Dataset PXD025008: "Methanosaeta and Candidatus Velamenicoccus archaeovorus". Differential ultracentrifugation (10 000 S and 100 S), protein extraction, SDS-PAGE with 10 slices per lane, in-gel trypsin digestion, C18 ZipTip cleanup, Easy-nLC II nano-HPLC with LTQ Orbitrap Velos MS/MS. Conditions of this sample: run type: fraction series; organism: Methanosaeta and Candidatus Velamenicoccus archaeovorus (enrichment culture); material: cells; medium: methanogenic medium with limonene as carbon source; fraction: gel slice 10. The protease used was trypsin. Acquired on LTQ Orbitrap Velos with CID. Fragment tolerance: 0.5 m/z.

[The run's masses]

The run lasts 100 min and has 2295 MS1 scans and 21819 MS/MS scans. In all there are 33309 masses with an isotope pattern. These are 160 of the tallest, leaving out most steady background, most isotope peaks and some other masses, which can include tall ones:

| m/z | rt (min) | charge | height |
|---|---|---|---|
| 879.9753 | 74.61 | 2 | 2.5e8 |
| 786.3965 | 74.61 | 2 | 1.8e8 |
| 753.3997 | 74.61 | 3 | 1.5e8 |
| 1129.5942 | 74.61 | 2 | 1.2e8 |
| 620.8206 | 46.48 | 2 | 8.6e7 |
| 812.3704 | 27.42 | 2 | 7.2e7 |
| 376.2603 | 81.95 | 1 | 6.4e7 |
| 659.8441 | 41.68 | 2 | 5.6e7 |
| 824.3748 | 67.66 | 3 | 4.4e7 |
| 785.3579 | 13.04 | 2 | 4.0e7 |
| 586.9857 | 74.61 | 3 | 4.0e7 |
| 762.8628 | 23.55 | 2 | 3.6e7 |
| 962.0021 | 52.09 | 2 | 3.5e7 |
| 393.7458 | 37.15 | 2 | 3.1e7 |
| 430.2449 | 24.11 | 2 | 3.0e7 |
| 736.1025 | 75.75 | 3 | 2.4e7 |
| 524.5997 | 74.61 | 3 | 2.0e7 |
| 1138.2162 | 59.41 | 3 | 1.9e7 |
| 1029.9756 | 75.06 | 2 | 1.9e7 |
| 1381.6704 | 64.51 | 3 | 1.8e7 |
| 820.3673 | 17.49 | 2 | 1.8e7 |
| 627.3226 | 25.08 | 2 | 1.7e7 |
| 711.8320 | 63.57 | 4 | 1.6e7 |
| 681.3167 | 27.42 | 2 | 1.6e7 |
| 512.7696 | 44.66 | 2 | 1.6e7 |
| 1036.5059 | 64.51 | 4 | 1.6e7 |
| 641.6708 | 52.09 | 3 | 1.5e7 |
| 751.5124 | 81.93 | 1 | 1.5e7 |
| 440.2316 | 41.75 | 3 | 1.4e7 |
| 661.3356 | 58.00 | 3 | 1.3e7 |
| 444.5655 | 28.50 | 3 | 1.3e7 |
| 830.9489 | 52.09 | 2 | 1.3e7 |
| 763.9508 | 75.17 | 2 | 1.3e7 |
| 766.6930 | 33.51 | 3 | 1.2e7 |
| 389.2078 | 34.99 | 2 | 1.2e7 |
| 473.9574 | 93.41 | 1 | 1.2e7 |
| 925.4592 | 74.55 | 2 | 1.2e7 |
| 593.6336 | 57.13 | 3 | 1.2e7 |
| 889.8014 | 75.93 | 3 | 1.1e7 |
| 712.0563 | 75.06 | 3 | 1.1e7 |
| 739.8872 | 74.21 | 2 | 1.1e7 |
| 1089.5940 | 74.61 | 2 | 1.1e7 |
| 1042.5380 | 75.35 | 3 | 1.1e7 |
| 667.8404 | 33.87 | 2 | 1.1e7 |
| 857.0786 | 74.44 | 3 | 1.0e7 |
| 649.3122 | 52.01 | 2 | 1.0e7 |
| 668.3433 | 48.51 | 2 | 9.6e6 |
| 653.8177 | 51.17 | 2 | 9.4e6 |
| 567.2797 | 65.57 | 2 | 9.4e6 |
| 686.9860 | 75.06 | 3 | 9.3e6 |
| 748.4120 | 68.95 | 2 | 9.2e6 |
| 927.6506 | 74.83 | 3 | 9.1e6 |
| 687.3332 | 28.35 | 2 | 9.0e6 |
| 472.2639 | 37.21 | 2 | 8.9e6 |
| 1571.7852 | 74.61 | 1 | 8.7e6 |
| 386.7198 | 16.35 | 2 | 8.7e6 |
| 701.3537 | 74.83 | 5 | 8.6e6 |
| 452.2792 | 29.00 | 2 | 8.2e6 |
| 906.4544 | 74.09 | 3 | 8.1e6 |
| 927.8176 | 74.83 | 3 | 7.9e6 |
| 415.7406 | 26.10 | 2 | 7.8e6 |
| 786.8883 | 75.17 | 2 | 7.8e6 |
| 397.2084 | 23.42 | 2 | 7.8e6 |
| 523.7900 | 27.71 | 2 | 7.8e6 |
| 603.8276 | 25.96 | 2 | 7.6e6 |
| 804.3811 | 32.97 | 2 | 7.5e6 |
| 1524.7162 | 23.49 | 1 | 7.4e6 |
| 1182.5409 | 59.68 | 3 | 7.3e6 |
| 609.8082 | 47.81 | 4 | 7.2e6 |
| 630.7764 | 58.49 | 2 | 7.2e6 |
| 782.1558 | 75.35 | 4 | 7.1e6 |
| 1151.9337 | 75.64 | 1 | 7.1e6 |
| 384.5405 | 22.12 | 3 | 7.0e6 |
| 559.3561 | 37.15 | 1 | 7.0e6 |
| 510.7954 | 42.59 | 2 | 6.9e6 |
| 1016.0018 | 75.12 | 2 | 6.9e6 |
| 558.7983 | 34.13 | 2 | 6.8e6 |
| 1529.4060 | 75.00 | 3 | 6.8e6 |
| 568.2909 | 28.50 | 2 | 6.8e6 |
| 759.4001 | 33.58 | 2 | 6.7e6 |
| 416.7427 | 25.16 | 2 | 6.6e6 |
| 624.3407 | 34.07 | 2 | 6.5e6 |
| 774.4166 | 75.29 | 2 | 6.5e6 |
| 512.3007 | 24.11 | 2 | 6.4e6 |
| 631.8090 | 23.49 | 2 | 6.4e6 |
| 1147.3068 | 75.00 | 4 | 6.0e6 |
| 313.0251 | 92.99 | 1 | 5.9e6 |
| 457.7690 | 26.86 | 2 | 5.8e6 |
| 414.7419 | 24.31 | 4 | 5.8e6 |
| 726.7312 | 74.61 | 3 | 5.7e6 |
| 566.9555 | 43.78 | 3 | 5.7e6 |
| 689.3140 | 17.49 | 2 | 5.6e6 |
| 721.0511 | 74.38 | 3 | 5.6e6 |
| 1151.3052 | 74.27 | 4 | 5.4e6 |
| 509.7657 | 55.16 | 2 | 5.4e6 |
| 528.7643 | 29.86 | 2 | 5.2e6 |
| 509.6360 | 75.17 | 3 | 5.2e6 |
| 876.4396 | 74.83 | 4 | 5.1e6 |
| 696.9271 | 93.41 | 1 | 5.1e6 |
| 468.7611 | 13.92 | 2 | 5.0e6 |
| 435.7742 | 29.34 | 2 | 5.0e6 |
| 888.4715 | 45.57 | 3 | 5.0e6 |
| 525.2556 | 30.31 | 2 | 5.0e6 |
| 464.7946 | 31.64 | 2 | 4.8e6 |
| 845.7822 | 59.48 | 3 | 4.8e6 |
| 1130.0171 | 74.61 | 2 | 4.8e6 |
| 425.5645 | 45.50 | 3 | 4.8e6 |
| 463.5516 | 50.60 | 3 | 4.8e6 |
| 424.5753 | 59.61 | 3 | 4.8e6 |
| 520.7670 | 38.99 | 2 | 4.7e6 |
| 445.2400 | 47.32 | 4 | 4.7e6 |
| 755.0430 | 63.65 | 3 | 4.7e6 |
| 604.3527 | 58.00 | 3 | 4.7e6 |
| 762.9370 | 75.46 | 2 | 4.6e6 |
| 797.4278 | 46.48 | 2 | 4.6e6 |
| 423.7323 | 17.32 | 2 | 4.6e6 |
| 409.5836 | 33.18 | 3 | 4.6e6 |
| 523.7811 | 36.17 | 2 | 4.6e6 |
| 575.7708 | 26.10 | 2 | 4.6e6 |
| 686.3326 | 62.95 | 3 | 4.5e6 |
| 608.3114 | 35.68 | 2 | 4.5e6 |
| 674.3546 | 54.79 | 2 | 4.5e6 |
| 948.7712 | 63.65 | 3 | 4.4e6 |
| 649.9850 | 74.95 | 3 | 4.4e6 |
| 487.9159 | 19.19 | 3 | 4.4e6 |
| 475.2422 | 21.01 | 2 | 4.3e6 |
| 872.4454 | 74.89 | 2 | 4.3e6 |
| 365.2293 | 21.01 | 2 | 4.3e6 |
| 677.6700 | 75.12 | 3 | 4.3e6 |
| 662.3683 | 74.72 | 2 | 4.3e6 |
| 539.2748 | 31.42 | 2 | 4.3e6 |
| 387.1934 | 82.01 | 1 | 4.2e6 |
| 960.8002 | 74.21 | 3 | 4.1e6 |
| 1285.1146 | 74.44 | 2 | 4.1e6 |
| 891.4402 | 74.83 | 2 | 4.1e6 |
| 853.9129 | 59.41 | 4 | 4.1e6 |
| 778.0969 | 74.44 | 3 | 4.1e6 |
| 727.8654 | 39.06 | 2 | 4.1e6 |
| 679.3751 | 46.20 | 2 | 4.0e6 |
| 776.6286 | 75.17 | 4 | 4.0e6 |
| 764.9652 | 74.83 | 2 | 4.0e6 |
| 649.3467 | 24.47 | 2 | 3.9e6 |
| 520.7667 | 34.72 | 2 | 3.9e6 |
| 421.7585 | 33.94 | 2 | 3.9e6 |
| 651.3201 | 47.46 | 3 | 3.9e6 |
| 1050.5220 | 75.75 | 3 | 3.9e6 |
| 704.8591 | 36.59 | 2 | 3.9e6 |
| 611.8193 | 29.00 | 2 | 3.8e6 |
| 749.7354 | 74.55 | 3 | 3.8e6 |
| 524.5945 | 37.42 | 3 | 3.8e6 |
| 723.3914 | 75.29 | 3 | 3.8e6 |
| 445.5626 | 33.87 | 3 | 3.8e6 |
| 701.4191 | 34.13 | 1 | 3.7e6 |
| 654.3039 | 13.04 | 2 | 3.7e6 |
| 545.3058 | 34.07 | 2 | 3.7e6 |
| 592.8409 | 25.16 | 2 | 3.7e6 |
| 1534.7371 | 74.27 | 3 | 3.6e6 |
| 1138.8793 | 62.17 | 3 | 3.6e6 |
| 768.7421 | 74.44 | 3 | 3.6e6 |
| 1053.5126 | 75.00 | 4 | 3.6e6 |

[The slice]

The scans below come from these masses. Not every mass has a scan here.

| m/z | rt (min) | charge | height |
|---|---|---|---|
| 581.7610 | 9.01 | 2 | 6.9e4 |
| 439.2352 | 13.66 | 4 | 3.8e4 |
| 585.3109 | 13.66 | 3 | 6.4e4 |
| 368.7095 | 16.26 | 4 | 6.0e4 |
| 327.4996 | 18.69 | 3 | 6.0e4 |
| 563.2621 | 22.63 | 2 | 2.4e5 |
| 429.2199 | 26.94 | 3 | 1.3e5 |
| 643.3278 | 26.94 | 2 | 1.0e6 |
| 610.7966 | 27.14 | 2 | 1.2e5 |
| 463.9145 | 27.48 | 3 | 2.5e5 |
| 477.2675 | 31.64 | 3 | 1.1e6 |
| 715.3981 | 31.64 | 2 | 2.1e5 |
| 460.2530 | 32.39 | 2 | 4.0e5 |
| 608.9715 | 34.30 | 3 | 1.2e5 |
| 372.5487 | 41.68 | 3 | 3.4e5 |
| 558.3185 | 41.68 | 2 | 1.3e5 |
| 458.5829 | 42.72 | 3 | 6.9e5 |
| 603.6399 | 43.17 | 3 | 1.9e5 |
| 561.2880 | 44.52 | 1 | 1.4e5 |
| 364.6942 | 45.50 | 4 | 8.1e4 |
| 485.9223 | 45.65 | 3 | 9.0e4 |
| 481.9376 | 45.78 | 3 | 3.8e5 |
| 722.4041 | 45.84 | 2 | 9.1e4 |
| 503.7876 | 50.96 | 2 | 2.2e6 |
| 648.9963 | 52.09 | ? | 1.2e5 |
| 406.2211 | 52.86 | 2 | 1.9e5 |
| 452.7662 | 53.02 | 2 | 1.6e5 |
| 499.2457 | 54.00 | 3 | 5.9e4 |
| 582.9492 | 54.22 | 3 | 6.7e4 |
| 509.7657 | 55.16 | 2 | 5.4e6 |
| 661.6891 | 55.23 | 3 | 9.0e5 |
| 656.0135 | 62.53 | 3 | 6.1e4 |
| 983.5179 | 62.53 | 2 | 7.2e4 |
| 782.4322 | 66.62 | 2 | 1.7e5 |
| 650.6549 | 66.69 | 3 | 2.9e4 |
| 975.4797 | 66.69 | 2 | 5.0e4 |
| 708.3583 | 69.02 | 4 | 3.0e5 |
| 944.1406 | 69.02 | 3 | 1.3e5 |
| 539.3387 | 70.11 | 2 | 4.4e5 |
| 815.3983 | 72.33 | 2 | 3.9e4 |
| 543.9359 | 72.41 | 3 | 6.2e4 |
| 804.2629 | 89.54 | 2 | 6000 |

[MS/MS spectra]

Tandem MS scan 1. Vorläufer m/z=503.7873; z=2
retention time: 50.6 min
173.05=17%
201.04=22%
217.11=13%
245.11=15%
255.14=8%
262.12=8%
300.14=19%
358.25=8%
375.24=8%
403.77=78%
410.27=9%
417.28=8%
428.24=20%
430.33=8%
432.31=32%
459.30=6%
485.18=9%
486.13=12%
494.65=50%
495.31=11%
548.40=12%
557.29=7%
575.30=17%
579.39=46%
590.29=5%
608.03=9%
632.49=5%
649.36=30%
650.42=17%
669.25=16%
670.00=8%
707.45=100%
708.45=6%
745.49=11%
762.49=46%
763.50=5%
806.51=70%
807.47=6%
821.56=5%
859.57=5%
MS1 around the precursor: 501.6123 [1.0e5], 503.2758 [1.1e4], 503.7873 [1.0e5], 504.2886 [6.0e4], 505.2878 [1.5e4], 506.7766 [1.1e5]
Ion assignments:
173.05	a2
201.04	b2
245.11	y2-NH3
262.12	y2
300.14	b3
358.25	y3-NH3
375.24	y3
403.77	y8^2+
410.27	b5-H2O
428.24	b5
432.31	y4
494.65	p-H2O^2+
557.29	b6-H2O
575.30	b6
579.39	y5
650.42	y6
707.45	y7
708.45	y7 isotope
745.49	b8
806.51	y8
807.47	y8 isotope
Candidates:
1. SLVGAFGLSR (near certain)

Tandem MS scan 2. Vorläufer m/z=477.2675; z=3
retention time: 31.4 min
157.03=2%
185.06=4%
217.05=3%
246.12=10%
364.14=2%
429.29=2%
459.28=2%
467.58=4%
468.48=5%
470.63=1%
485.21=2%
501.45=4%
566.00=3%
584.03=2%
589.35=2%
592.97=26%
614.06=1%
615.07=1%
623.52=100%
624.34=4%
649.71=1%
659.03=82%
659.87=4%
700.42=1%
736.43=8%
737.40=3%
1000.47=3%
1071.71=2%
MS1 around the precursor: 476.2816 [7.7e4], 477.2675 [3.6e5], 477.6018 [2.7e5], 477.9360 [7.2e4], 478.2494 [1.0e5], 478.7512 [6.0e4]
Ion assignments:
157.03	a2
185.06	b2
246.12	y2
429.29	b4
501.45	y9^2+
566.00	y10^2+
592.97	b11^2+
623.52	y11^2+
659.03	y12^2+
700.42	b7
Candidates:
1. IADETGIKQIDVK (near certain)

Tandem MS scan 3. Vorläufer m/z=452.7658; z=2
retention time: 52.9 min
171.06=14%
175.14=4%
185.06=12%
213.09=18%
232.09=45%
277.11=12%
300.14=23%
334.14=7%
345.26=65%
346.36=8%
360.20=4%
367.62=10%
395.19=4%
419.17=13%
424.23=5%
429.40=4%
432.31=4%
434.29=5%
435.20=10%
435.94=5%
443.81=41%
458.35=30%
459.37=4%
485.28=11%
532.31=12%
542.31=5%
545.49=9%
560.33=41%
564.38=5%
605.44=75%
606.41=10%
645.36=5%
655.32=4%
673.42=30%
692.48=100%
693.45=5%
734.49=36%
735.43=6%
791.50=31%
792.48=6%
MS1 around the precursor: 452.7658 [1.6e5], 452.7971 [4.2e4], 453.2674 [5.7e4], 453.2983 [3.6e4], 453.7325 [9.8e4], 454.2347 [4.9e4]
Ion assignments:
171.06	b2
175.14	y1
232.09	y2
300.14	b3
345.26	y3
367.62	y6^2+
443.81	p-H2O^2+
458.35	y4
459.37	y4 isotope
532.31	a5
542.31	b5-H2O
560.33	b5
605.44	y5
606.41	y5 isotope
645.36	a6
655.32	b6-H2O
673.42	b6
734.49	y6
735.43	y6 isotope
791.50	y7
792.48	y7 isotope
Candidates:
1. LGEFLIGR (near certain)

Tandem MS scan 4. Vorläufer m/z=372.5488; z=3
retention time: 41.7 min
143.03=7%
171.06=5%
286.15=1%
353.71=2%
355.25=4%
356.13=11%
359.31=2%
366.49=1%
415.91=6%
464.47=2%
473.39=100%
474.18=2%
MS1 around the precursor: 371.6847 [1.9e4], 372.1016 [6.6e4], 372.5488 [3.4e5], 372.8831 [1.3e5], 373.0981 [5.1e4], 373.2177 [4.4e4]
Ion assignments:
143.03	a2
171.06	b2
286.15	b3
356.13	b7-H2O^2+ or b7-NH3^2+
415.91	y7^2+
473.39	y8^2+
Candidates:
1. GLDLEEALKK (very likely)

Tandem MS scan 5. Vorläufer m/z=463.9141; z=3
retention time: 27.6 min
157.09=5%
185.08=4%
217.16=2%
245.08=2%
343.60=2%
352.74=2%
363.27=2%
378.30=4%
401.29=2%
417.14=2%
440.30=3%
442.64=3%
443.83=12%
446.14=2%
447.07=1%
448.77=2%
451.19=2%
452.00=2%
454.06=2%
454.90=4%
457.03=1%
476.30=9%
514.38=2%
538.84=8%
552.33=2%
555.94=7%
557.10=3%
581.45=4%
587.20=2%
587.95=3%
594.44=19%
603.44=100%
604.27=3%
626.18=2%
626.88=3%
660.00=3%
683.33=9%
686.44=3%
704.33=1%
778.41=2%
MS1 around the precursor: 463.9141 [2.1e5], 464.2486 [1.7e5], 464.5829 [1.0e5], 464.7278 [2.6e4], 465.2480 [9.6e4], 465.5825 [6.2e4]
Ion assignments:
157.09	a2
185.08	b2
417.14	y7^2+
448.77	b8-H2O^2+
476.30	y4
538.84	y9^2+
594.44	y10-H2O^2+
603.44	y10^2+
660.00	y11^2+
686.44	y6
704.33	b6
Candidates:
1. AIEDKM[+15.9949]PLLSEK (near certain)

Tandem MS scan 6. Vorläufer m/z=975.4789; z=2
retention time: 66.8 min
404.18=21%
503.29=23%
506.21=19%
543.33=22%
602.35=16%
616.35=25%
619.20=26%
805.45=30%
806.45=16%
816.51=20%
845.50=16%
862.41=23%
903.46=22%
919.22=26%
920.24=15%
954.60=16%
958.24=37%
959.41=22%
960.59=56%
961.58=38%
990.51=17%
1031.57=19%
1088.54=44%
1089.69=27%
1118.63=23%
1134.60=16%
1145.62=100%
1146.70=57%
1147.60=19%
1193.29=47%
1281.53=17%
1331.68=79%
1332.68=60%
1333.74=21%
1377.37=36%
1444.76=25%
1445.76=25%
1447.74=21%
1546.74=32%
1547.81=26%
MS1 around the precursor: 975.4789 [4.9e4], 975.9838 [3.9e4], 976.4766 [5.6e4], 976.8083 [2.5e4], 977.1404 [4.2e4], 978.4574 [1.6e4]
Ion assignments:
404.18	y3
503.29	y4
506.21	b4
602.35	b5-NH3
616.35	y5
619.20	b5
805.45	b6
806.45	b6 isotope
816.51	y7
845.50	b7-NH3
862.41	b7
903.46	y8
960.59	y9
961.58	y9 isotope
990.51	b9
1031.57	y10
1088.54	y11
1089.69	y11 isotope
1134.60	b11
1145.62	y12
1146.70	y12 isotope
1331.68	y13
1332.68	y13 isotope
1444.76	y14
1445.76	y14 isotope
1447.74	b14
1546.74	b15
1547.81	b15 isotope
Candidates:
1. NPMYIWGGAGSSLLVNDR (near certain)

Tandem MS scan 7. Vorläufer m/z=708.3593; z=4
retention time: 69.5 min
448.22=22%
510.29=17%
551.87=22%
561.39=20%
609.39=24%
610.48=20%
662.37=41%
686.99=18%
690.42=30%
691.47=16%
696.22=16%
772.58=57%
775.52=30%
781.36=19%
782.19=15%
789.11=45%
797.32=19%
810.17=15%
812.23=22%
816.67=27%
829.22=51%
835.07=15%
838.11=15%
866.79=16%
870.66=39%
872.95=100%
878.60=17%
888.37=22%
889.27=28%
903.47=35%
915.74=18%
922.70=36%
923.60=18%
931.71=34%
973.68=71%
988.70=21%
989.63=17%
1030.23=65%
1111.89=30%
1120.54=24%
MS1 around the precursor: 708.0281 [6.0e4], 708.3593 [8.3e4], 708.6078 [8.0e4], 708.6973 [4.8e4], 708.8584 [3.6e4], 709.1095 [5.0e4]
Ion assignments:
510.29	y4
609.39	y5
772.58	y6
789.11	y13^2+
812.23	b20^3+
870.66	y14^2+
872.95	y21^3+
973.68	b16^2+
1030.23	b17^2+
1111.89	b18^2+
Candidates:
1. DVLLKEETYYFEKGDDIYVLSYK (near certain)

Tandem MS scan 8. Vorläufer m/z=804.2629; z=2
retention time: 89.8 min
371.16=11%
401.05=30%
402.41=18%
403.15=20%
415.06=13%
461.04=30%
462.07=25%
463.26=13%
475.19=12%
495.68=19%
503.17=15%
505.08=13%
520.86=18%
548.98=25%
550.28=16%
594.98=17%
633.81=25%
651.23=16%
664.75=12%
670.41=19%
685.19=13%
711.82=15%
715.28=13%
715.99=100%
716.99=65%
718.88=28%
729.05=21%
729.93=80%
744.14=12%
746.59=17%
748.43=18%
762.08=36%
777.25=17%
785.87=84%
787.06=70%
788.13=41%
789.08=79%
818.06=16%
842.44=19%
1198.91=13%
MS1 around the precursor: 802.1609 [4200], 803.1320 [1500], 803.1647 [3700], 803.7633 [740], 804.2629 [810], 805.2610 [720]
Ion assignments: none made
Candidates: unknown

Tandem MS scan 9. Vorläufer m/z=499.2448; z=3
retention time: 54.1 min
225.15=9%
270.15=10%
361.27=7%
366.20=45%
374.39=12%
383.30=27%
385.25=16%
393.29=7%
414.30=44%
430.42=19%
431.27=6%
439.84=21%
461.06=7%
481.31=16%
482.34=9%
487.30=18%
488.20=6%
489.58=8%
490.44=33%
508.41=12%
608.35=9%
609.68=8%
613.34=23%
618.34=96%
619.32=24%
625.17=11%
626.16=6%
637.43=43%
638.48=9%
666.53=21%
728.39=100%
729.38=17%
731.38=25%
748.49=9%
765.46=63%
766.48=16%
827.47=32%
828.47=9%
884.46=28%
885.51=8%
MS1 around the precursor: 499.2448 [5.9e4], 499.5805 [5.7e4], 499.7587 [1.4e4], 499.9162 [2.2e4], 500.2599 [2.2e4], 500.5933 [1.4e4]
Ion assignments:
361.27	y3
366.20	b6^2+
374.39	y6-H2O^2+
383.30	y6^2+
430.42	b7^2+
439.84	y7^2+
487.30	b4
488.20	b4 isotope
508.41	y4
618.34	b5
619.32	b5 isotope
637.43	y5
638.48	y5 isotope
666.53	b11-H2O^2+
731.38	b6
748.49	y6-NH3
765.46	y6
766.48	y6 isotope
Candidates:
1. HGYEMLQEFTIK (near certain)

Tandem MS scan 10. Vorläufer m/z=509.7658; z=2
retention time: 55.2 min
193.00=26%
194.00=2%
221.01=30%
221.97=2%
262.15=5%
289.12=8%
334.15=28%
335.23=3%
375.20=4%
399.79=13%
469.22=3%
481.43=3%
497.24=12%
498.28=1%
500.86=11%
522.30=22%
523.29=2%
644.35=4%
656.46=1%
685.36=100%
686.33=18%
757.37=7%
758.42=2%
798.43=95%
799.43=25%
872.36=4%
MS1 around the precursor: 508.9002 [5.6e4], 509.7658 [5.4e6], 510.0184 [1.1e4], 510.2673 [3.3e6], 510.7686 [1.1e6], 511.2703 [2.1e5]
Ion assignments:
193.00	a2
221.01	b2
262.15	y2
334.15	b3
375.20	y3
399.79	y6^2+
469.22	a4
481.43	y7^2+
497.24	b4
498.28	b4 isotope
500.86	p-H2O^2+
522.30	y4
523.29	y4 isotope
644.35	b5
685.36	y5
686.33	y5 isotope
757.37	b6
758.42	b6 isotope
798.43	y6
799.43	y6 isotope
872.36	b7
Candidates:
1. GYLYFIDK (toss-up)
2. GYLYFLDK (toss-up)

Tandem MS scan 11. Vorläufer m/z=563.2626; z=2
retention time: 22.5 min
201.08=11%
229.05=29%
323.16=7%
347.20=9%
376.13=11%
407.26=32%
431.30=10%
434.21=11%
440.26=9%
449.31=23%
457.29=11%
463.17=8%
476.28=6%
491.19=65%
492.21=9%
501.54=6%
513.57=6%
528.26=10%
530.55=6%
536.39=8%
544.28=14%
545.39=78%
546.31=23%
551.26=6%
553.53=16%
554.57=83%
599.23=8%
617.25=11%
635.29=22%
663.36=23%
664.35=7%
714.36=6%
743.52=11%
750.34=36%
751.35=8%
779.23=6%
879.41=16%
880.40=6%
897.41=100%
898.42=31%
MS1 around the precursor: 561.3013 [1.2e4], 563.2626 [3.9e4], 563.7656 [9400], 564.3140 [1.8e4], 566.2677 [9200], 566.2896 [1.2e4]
Ion assignments:
201.08	a2
229.05	b2
323.16	y7-H2O^2+
347.20	y3
376.13	b3
434.21	y4
440.26	y9-H2O^2+
449.31	y9^2+
463.17	b4
491.19	y5
492.21	y5 isotope
544.28	y6-H2O
554.57	p-H2O^2+
617.25	b6-H2O
635.29	b6
663.36	y7
750.34	y8
779.23	b8
879.41	y9-H2O
897.41	y9
898.42	y9 isotope
Candidates:
1. VEFSTAGSGDR (near certain)

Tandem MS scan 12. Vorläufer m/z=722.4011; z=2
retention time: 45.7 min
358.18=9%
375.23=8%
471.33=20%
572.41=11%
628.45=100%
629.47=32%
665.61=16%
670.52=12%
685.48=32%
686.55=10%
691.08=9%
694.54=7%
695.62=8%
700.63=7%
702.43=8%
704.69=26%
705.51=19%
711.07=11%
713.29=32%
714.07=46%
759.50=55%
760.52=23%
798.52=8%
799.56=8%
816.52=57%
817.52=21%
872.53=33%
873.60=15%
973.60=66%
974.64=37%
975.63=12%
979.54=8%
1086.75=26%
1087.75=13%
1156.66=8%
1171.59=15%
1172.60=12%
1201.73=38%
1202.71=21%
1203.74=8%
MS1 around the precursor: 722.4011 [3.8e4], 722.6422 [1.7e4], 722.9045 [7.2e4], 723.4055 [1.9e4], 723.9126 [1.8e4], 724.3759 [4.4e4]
Ion assignments:
358.18	b3
375.23	y3
471.33	b4
572.41	b5
628.45	y6
629.47	y6 isotope
665.61	y12^2+
685.48	b6
686.55	b6 isotope
713.29	p-H2O^2+
759.50	y7
760.52	y7 isotope
798.52	b7-H2O
816.52	b7
817.52	b7 isotope
872.53	y8
873.60	y8 isotope
973.60	y9
974.64	y9 isotope
1086.75	y10
1087.75	y10 isotope
1156.66	b11
1201.73	y11
1202.71	y11 isotope
Candidates:
1. NKDITLMPGVSIR (near certain)

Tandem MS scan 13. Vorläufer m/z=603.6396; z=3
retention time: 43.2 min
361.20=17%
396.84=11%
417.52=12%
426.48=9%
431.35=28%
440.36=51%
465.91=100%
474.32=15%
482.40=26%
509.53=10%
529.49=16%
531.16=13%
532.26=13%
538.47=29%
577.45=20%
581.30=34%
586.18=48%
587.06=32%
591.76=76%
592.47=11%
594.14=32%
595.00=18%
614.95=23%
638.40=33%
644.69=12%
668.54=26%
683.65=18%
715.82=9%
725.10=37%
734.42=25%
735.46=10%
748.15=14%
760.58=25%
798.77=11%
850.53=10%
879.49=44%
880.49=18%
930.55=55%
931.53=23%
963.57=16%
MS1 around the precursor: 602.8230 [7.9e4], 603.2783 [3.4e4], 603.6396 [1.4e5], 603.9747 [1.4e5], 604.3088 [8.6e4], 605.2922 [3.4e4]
Ion assignments:
361.20	y3
396.84	b10^2+
431.35	b11-H2O^2+
440.36	b11^2+
465.91	y8^2+
474.32	y4
482.40	b6
509.53	y9^2+
529.49	b13-H2O^2+ or y10-NH3^2+
538.47	b13^2+
577.45	y11-H2O^2+
581.30	b7
586.18	y11^2+
614.95	y12^2+
638.40	b8
668.54	b15^2+
725.10	b16^2+
734.42	y6
760.58	b17^2+
798.77	y17^2+
879.49	b11
880.49	b11 isotope
930.55	y8
931.53	y8 isotope
Candidates:
1. RGPGGGVGPGSPVEMLADR (near certain)

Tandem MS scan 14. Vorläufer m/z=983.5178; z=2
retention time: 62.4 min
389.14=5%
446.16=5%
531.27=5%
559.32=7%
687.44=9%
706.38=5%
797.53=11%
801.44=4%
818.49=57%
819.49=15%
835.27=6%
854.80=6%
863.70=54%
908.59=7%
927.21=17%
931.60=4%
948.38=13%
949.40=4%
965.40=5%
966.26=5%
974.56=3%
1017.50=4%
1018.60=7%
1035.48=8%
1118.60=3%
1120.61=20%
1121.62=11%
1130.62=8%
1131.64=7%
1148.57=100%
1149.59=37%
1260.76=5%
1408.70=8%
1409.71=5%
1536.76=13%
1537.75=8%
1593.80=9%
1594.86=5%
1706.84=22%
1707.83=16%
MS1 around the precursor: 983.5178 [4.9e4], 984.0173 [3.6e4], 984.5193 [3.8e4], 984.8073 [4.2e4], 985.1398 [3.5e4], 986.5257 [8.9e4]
Ion assignments:
706.38	b6
797.53	b14^2+
801.44	y7-NH3
818.49	y7
819.49	y7 isotope
835.27	b7
863.70	y15^2+
931.60	y8
948.38	b8
949.40	b8 isotope
974.56	p-H2O^2+
1017.50	b9-H2O
1018.60	y9
1035.48	b9
1120.61	a10
1130.62	b10-H2O
1148.57	b10
1149.59	b10 isotope
1260.76	y11
1408.70	b12
1409.71	b12 isotope
1536.76	b13
1537.75	b13 isotope
1593.80	b14
1594.86	b14 isotope
1706.84	b15
1707.83	b15 isotope
Candidates:
1. [-17.0265]-QEPPRDEISIPYQGIKI (near certain)

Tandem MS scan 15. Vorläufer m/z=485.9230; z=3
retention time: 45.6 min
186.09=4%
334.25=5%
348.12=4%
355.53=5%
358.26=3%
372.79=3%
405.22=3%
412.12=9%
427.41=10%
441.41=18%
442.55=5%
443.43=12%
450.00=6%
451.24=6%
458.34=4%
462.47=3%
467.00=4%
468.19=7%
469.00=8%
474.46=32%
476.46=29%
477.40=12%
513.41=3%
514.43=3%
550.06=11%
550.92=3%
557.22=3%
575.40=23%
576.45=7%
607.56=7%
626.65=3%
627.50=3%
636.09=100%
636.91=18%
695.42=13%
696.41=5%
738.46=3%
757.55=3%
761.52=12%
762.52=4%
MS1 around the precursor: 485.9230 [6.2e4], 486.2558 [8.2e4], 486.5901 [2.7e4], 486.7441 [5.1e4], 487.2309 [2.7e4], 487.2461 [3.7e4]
Ion assignments:
186.09	b2
358.26	b4
405.22	y3
441.41	b8^2+
443.43	a5
450.00	y7^2+
458.34	y4-H2O
476.46	y4
477.40	y4 isotope
550.06	y9^2+
575.40	y5
576.45	y5 isotope
607.56	y10^2+
636.09	y11^2+
695.42	b7
696.41	b7 isotope
761.52	y6
762.52	y6 isotope
Candidates:
1. GKGDLSHWVAMVR (near certain)

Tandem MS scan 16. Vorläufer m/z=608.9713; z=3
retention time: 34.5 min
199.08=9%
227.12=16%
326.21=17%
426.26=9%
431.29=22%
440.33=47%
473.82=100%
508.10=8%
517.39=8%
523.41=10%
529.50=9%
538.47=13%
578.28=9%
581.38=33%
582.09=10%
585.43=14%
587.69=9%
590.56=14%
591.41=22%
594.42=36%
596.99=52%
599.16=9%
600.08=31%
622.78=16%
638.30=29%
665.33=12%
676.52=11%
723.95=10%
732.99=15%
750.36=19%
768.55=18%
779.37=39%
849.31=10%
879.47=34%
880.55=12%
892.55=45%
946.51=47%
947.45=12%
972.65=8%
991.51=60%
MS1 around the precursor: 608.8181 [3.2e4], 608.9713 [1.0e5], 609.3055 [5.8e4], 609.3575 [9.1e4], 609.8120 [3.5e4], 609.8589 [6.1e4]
Relative to scan 13, the neutral mass is about 16.00 Da heavier. Shared peaks include scan 13's b7, b8, b11, b11^2+ and b13^2+. Shifted by that mass, divided by the ion's charge: scan 13's b15^2+ to 676.52, b16^2+ to 732.99, b17^2+ to 768.55, y6 to 750.36, y8 to 946.51.
Ion assignments:
431.29	b11-H2O^2+
440.33	b11^2+
473.82	y8^2+
517.39	y9^2+
529.50	b13-H2O^2+
538.47	b13^2+
581.38	b7
585.43	y11-H2O^2+
594.42	y11^2+
622.78	y12^2+
638.30	b8
676.52	b15^2+
723.95	b16-H2O^2+
732.99	b16^2+
750.36	y6
768.55	b17^2+
849.31	y7
879.47	b11
880.55	b11 isotope
946.51	y8
947.45	y8 isotope
Candidates:
1. RGPGGGVGPGSPVEM[+15.9949]LADR (near certain)

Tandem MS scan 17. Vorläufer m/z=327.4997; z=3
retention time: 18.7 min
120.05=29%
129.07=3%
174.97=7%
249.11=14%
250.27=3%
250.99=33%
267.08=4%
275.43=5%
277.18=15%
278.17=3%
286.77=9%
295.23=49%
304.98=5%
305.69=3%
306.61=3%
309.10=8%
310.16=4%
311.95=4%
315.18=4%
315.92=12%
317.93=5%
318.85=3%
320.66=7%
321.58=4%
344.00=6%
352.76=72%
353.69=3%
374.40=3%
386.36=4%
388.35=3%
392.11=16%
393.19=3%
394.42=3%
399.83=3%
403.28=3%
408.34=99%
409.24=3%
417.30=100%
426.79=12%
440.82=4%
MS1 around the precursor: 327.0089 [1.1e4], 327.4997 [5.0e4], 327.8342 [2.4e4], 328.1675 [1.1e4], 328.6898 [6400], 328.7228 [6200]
Ion assignments:
120.05	imm F
249.11	a2
277.18	b2
295.23	y4^2+
352.76	y5^2+
392.11	b3
393.19	b3 isotope
403.28	y3
417.30	y6^2+
Candidates:
1. FEDWQKK (near certain)

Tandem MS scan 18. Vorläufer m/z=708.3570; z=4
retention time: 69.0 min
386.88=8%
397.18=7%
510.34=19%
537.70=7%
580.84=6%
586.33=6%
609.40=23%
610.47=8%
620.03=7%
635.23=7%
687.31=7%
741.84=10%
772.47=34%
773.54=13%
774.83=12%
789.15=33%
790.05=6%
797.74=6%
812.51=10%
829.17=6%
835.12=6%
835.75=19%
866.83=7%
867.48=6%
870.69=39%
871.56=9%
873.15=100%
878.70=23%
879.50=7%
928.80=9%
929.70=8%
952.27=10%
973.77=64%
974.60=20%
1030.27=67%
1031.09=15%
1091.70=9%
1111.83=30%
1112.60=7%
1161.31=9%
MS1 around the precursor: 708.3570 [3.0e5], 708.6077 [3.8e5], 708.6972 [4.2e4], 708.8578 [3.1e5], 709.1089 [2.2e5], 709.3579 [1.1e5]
The same precursor as scan 7 and at about the same time. Recurring here: that scan's b18^2+, b20^3+, y4, y5, y6, y13^2+, y14^2+ and y21^3+.
Ion assignments:
386.88	y6^2+
397.18	y3
510.34	y4
609.40	y5
610.47	y5 isotope
772.47	y6
773.54	y6 isotope
789.15	y13^2+
797.74	y19^3+
812.51	b20^3+
870.69	y14^2+
873.15	y21^3+
952.27	y15^2+
973.77	b16^2+
1030.27	b17^2+
1091.70	b9
1111.83	b18^2+
1161.31	b19^2+
Candidates:
1. DVLLKEETYYFEKGDDIYVLSYK (near certain)

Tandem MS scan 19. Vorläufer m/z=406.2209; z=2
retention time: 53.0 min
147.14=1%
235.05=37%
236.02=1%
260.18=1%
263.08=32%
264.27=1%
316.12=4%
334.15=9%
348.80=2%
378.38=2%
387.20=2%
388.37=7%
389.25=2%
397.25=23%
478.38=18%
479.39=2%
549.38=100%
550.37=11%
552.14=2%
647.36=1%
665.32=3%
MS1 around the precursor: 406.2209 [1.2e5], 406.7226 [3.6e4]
Ion assignments:
147.14	y1
235.05	a2
260.18	y2
263.08	b2
316.12	b3-H2O
334.15	b3
348.80	y6^2+
387.20	b4-H2O
397.25	p-H2O^2+
478.38	y4
479.39	y4 isotope
549.38	y5
550.37	y5 isotope
647.36	b6-H2O
665.32	b6
Candidates:
1. DFAAFIK (near certain)

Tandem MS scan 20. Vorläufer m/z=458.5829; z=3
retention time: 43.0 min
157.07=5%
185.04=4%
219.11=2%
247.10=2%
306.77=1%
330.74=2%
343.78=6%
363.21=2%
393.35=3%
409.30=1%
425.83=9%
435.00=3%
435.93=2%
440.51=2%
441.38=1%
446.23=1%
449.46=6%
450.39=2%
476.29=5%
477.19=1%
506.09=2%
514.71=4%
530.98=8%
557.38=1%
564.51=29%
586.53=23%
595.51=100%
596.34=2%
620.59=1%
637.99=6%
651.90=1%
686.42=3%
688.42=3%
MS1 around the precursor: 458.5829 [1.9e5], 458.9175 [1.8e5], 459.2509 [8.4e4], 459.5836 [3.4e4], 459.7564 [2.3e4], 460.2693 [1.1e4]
Compared with scan 5, the neutral mass is about 15.99 Da lighter. The peaks in common include scan 5's b2, y4 and y6. Shifted by that mass, divided by the ion's charge: scan 5's b6 to 688.42, y9^2+ to 530.98, y10^2+ to 595.51.
Ion assignments:
157.07	a2
185.04	b2
343.78	y6^2+
393.35	b7^2+
476.29	y4
477.19	y4 isotope
530.98	y9^2+
586.53	y10-H2O^2+
595.51	y10^2+
686.42	y6
688.42	b6
Candidates:
1. AIEDKMPLLSEK (near certain)

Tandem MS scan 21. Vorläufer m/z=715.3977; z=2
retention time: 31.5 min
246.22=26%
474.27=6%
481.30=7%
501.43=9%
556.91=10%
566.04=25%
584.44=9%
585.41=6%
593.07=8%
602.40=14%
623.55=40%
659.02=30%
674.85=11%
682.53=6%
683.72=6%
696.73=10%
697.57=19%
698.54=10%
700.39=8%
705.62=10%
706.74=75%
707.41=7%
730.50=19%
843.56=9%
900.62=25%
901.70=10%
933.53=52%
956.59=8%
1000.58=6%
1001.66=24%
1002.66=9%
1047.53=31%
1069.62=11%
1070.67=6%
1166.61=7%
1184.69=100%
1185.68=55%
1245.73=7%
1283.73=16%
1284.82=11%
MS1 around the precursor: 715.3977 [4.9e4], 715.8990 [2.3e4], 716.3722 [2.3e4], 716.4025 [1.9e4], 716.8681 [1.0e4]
Same neutral mass as scan 2, at another charge and at about the same time. Recurring here: that scan's b7, b11^2+, y2, y9^2+, y10^2+, y11^2+ and y12^2+.
Ion assignments:
246.22	y2
474.27	y4
501.43	y9^2+
556.91	y10-H2O^2+
566.04	y10^2+
584.44	y5-H2O
593.07	b11^2+
602.40	y5
623.55	y11^2+
659.02	y12^2+
682.53	b7-H2O
700.39	b7
706.74	p-H2O^2+
730.50	y6
843.56	y7
900.62	y8
901.70	y8 isotope
956.59	b9
1001.66	y9
1002.66	y9 isotope
1069.62	b10
1070.67	b10 isotope
1166.61	b11-H2O
1184.69	b11
1185.68	b11 isotope
1245.73	y11
1283.73	b12
1284.82	b12 isotope
Candidates:
1. IADETGIKQIDVK (near certain)

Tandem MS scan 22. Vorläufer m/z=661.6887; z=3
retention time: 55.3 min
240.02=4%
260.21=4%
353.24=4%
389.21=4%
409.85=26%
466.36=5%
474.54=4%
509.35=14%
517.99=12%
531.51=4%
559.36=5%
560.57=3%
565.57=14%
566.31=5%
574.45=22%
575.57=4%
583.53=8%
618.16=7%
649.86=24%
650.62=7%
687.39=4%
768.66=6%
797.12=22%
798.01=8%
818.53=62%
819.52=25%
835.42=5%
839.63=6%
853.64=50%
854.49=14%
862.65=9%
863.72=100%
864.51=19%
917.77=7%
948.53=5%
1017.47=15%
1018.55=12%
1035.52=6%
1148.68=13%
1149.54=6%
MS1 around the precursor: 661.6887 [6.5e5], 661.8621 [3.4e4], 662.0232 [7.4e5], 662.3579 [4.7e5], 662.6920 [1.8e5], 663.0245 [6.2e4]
Ion assignments:
240.02	b2-H2O
260.21	y2
409.85	y7^2+
466.36	y8^2+
517.99	b9-H2O^2+
566.31	y10^2+
574.45	b10-H2O^2+
583.53	b10^2+
797.12	b14-H2O^2+
818.53	y7
819.52	y7 isotope
835.42	b7-NH3
853.64	b15-H2O^2+
862.65	b15^2+
863.72	y15^2+
948.53	b8-NH3
1035.52	b9-NH3
Candidates:
1. QEPPRDEISIPYQGIKI (very likely)

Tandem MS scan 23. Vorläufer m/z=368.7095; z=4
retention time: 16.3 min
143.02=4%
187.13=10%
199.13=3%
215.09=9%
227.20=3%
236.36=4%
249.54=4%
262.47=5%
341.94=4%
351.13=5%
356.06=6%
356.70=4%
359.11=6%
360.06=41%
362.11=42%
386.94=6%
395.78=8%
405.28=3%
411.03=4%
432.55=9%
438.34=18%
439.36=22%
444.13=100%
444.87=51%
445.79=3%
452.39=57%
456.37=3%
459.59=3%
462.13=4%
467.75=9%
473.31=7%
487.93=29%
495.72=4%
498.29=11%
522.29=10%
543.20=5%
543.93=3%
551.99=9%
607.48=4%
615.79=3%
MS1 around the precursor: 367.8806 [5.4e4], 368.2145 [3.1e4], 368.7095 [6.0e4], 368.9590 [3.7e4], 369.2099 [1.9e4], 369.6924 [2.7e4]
Ion assignments:
143.02	b2
395.78	y6^2+
444.13	y11^3+
452.39	y7^2+
467.75	y12^3+
487.93	y8^2+
498.29	b5
551.99	y9^2+
615.79	y10^2+
Candidates:
1. AAVQQALEEKEKK (near certain)

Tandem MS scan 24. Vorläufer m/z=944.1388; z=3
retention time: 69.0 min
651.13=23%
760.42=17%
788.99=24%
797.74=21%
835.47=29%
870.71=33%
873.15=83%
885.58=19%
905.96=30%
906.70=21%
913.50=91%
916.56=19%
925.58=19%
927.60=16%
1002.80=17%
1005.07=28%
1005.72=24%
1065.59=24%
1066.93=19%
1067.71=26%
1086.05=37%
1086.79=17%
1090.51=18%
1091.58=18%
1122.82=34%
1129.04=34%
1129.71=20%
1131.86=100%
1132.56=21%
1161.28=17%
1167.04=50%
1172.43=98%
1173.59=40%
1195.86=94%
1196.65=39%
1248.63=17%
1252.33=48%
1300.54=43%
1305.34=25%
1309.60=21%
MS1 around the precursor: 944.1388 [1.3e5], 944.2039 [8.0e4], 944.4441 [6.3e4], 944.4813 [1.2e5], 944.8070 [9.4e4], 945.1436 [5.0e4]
The same neutral mass as scan 18, in a different charge state and at about the same time. The peaks in common include scan 18's b9, b19^2+, y13^2+, y14^2+, y19^3+ and y21^3+.
Ion assignments:
651.13	y11^2+
788.99	y13^2+
797.74	y19^3+
870.71	y14^2+
873.15	y21^3+
885.58	y7
905.96	y22^3+
1002.80	y16^2+
1066.93	y17^2+
1091.58	b9
1131.86	y18^2+
1161.28	b19^2+
1172.43	y10
1173.59	y10 isotope
1195.86	y19^2+
1252.33	y20^2+
1300.54	y11
Candidates:
1. DVLLKEETYYFEKGDDIYVLSYK (near certain)

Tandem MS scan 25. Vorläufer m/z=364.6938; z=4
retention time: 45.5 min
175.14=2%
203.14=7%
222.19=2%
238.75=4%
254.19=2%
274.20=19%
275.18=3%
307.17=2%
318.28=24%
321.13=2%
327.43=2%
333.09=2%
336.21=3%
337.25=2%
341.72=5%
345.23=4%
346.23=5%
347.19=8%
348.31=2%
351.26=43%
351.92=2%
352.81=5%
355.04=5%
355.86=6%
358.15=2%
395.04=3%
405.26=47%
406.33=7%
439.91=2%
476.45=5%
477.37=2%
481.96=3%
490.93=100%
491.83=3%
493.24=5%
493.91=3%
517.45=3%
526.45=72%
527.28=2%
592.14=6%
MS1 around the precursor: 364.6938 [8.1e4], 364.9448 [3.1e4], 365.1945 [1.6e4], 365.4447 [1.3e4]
Ion assignments:
175.14	y1
274.20	y2
351.26	b10^3+
358.15	b4
405.26	y3
406.33	y3 isotope
490.93	b9^2+
526.45	b10^2+
Candidates:
1. GKGDLSHWVAMVR (near certain)

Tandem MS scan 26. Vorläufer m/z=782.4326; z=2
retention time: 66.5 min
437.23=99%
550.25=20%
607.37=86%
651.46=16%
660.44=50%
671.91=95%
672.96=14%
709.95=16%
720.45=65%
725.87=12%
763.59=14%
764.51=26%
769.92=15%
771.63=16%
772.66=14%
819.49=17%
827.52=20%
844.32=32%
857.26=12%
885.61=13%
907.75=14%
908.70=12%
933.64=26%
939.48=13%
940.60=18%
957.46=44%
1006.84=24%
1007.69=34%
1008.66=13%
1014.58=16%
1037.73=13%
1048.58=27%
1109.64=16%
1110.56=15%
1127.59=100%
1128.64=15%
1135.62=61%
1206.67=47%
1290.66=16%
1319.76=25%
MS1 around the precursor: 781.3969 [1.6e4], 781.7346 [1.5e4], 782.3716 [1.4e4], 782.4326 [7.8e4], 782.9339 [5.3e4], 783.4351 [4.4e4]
Ion assignments:
437.23	y3
550.25	y4
607.37	y5
660.44	y12^2+
720.45	y6
725.87	y13^2+
819.49	y7
844.32	b8
933.64	y8
939.48	b9-H2O
957.46	b9
1014.58	b10
1048.58	y9
1109.64	b11-H2O
1127.59	b11
1128.64	b11 isotope
1135.62	y10
1206.67	y11
1290.66	b12
1319.76	y12
Candidates:
1. IMLASDNVLGIYVR (near certain)

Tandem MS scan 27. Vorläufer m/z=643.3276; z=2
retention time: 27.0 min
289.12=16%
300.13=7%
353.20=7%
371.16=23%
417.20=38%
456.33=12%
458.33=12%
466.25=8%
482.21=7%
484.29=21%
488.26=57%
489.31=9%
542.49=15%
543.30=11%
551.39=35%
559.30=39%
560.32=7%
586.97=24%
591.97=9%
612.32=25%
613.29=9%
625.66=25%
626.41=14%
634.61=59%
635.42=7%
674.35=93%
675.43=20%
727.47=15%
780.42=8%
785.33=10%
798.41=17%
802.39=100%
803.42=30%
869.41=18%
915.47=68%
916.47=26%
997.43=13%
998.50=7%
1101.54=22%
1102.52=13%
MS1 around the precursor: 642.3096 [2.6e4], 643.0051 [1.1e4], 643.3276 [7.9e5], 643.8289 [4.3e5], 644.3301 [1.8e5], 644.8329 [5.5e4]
Ion assignments:
289.12	y3
353.20	b4-H2O
371.16	b4
417.20	y4
456.33	a5
458.33	y9^2+
466.25	b5-H2O
484.29	b5
488.26	y5
489.31	y5 isotope
551.39	y11^2+
559.30	y6
560.32	y6 isotope
586.97	y12^2+
612.32	b6
613.29	b6 isotope
634.61	p-H2O^2+
674.35	y7
675.43	y7 isotope
727.47	b7
780.42	b8-H2O
785.33	y8-NH3
798.41	b8
802.39	y8
803.42	y8 isotope
869.41	b9
915.47	y9
916.47	y9 isotope
997.43	b10
998.50	b10 isotope
1101.54	y11
1102.52	y11 isotope
Candidates:
1. LAGELQDAAQGRG (near certain)

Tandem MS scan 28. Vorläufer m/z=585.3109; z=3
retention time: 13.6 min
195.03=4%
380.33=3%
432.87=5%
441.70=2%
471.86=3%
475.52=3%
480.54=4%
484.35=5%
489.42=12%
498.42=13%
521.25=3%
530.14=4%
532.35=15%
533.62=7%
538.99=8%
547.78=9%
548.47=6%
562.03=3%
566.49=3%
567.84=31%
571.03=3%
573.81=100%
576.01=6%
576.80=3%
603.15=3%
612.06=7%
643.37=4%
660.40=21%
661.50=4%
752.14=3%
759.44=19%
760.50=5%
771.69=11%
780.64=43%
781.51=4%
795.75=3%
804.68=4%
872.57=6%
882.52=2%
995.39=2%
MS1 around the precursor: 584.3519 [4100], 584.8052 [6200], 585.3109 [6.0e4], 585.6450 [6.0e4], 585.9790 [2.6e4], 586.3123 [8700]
Ion assignments:
195.03	b2
380.33	y7^2+
432.87	b9-H2O^2+
441.70	b9^2+
489.42	b10-H2O^2+
498.42	b10^2+
532.35	y5
538.99	b11-H2O^2+
547.78	b11^2+
612.06	b12^2+
643.37	y6-NH3
660.40	y6
661.50	y6 isotope
752.14	y14^2+
759.44	y7
760.50	y7 isotope
771.69	y15-H2O^2+
780.64	y15^2+
804.68	b16^2+
872.57	y8
882.52	b9
995.39	b10
Candidates:
1. GHGDKTQGTLVQGQTVK (near certain)

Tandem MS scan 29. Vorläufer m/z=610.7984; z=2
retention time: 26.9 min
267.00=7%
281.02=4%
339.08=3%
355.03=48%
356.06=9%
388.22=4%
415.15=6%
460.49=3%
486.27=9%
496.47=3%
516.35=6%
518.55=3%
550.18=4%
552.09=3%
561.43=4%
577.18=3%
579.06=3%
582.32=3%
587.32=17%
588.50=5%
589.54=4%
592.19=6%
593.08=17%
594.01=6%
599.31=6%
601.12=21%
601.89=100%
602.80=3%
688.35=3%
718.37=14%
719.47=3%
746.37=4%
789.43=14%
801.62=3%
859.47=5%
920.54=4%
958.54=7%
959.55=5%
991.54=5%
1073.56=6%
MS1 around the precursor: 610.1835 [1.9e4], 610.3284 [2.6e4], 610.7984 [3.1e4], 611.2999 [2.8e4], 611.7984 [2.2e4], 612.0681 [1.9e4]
Ion assignments:
388.22	y3
415.15	b4-NH3
486.27	b5-NH3
516.35	y4
587.32	y5
588.50	y5 isotope
601.89	p-H2O^2+
688.35	b7-NH3
718.37	y6
719.47	y6 isotope
789.43	y7
920.54	y8
991.54	y9
Candidates:
1. QTAMAMAQNVR (near certain)

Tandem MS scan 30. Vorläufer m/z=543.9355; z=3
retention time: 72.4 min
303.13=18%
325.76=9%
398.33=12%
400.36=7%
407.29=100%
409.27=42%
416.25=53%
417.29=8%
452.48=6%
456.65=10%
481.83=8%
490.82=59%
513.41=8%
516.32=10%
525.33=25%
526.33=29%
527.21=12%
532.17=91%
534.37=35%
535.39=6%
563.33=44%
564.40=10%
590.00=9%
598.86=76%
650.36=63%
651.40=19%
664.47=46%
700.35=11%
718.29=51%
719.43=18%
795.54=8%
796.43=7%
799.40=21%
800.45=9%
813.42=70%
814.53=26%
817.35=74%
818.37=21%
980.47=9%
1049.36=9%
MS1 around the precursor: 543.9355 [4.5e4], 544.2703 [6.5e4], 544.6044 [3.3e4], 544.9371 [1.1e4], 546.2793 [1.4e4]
Ion assignments:
303.13	y2
325.76	y5^2+
398.33	y6-H2O^2+ or y3-H2O
400.36	b7-H2O^2+
407.29	y6^2+
409.27	b7^2+
416.25	y3
417.29	y3 isotope
456.65	y7^2+
481.83	b8-H2O^2+
490.82	b8^2+
513.41	y8-H2O^2+
525.33	b9-H2O^2+
534.37	b9^2+
563.33	y4
564.40	y4 isotope
598.86	b10-H2O^2+
650.36	y5
651.40	y5 isotope
664.47	b11^2+
700.35	b6-H2O
718.29	b6
719.43	b6 isotope
799.40	b7-H2O
800.45	b7-H2O isotope
813.42	y6
814.53	y6 isotope
817.35	b7
818.37	b7 isotope
980.47	b8
Candidates:
1. QETLDMVYSFIQR (near certain)

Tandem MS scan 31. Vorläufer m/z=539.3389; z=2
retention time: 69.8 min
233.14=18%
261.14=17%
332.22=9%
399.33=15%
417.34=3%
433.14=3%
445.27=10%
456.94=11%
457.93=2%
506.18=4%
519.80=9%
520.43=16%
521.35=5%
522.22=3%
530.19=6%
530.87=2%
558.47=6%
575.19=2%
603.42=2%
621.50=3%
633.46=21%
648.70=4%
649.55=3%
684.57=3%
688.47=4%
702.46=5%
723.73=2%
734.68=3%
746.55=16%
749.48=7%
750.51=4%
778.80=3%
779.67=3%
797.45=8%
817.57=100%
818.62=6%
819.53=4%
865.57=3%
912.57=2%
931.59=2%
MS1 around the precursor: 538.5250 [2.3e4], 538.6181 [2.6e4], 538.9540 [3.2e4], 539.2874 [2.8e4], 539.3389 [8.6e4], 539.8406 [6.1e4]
Ion assignments:
233.14	a2
261.14	b2
332.22	b3
417.34	a4
445.27	b4
520.43	y4
521.35	y4 isotope
558.47	b5
633.46	y5
746.55	y6
817.57	y7
931.59	b8
Candidates:
1. FIALLPYLK (near certain)

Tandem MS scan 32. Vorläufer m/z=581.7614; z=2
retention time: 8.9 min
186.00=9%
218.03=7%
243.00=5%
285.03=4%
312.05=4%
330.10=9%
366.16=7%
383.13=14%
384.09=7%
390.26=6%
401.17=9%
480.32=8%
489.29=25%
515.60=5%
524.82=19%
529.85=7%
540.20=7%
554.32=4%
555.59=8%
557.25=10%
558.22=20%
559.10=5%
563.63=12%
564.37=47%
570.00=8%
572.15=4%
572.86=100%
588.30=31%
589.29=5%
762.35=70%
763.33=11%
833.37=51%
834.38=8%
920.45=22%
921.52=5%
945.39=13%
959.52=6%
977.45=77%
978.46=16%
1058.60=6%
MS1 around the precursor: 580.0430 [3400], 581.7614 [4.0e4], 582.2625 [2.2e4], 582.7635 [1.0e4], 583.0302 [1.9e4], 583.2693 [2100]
Ion assignments:
186.00	b2
218.03	y2
243.00	b3
312.05	b4-H2O
330.10	b4
383.13	b5-H2O
390.26	y4
401.17	b5
480.32	y10-H2O^2+
489.29	y10^2+
524.82	y11^2+
557.25	b6-H2O
558.22	b6-NH3
559.10	b6-NH3 isotope
572.86	p-H2O^2+
588.30	y6
589.29	y6 isotope
762.35	y7
763.33	y7 isotope
833.37	y8
834.38	y8 isotope
920.45	y9
921.52	y9 isotope
945.39	b10
959.52	y10-H2O
977.45	y10
978.46	y10 isotope
Candidates:
1. NAGSAC[+71.0371]PTGDAK (near certain)

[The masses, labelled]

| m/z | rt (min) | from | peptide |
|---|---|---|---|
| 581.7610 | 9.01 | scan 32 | NAGSAC[+71.0371]PTGDAK |
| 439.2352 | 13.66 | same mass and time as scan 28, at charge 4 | GHGDKTQGTLVQGQTVK |
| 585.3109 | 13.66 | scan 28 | GHGDKTQGTLVQGQTVK |
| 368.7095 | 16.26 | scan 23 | AAVQQALEEKEKK |
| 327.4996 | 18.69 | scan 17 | FEDWQKK |
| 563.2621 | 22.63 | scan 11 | VEFSTAGSGDR |
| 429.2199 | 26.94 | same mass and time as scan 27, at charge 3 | LAGELQDAAQGRG |
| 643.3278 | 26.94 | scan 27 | LAGELQDAAQGRG |
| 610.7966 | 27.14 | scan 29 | QTAMAMAQNVR |
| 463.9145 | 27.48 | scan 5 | AIEDKM[+15.9949]PLLSEK |
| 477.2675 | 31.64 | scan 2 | IADETGIKQIDVK |
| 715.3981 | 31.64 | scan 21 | IADETGIKQIDVK |
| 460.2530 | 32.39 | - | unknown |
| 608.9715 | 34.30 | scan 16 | RGPGGGVGPGSPVEM[+15.9949]LADR |
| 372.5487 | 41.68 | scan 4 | GLDLEEALKK |
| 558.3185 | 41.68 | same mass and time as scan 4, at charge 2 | GLDLEEALKK |
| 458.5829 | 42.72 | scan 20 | AIEDKMPLLSEK |
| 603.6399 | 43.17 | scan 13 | RGPGGGVGPGSPVEMLADR |
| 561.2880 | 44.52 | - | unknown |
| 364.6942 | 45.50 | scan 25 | GKGDLSHWVAMVR |
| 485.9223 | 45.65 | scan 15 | GKGDLSHWVAMVR |
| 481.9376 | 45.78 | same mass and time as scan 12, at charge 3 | NKDITLMPGVSIR |
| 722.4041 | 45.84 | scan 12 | NKDITLMPGVSIR |
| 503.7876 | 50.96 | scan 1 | SLVGAFGLSR |
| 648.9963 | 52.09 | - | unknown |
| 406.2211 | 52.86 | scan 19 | DFAAFIK |
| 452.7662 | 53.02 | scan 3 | LGEFLIGR |
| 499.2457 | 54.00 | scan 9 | HGYEMLQEFTIK |
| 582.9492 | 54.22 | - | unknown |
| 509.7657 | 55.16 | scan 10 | GYLYFIDK (I or L uncertain) |
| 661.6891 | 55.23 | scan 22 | QEPPRDEISIPYQGIKI |
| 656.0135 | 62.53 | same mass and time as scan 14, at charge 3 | [-17.0265]-QEPPRDEISIPYQGIKI |
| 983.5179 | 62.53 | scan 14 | [-17.0265]-QEPPRDEISIPYQGIKI |
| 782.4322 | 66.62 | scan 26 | IMLASDNVLGIYVR |
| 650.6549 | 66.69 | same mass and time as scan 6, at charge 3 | NPMYIWGGAGSSLLVNDR |
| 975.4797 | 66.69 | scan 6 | NPMYIWGGAGSSLLVNDR |
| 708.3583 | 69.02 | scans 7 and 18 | DVLLKEETYYFEKGDDIYVLSYK |
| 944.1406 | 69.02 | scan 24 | DVLLKEETYYFEKGDDIYVLSYK |
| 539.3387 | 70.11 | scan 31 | FIALLPYLK |
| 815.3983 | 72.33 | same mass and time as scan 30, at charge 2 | QETLDMVYSFIQR |
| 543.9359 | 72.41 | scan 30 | QETLDMVYSFIQR |
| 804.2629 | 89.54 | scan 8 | unknown |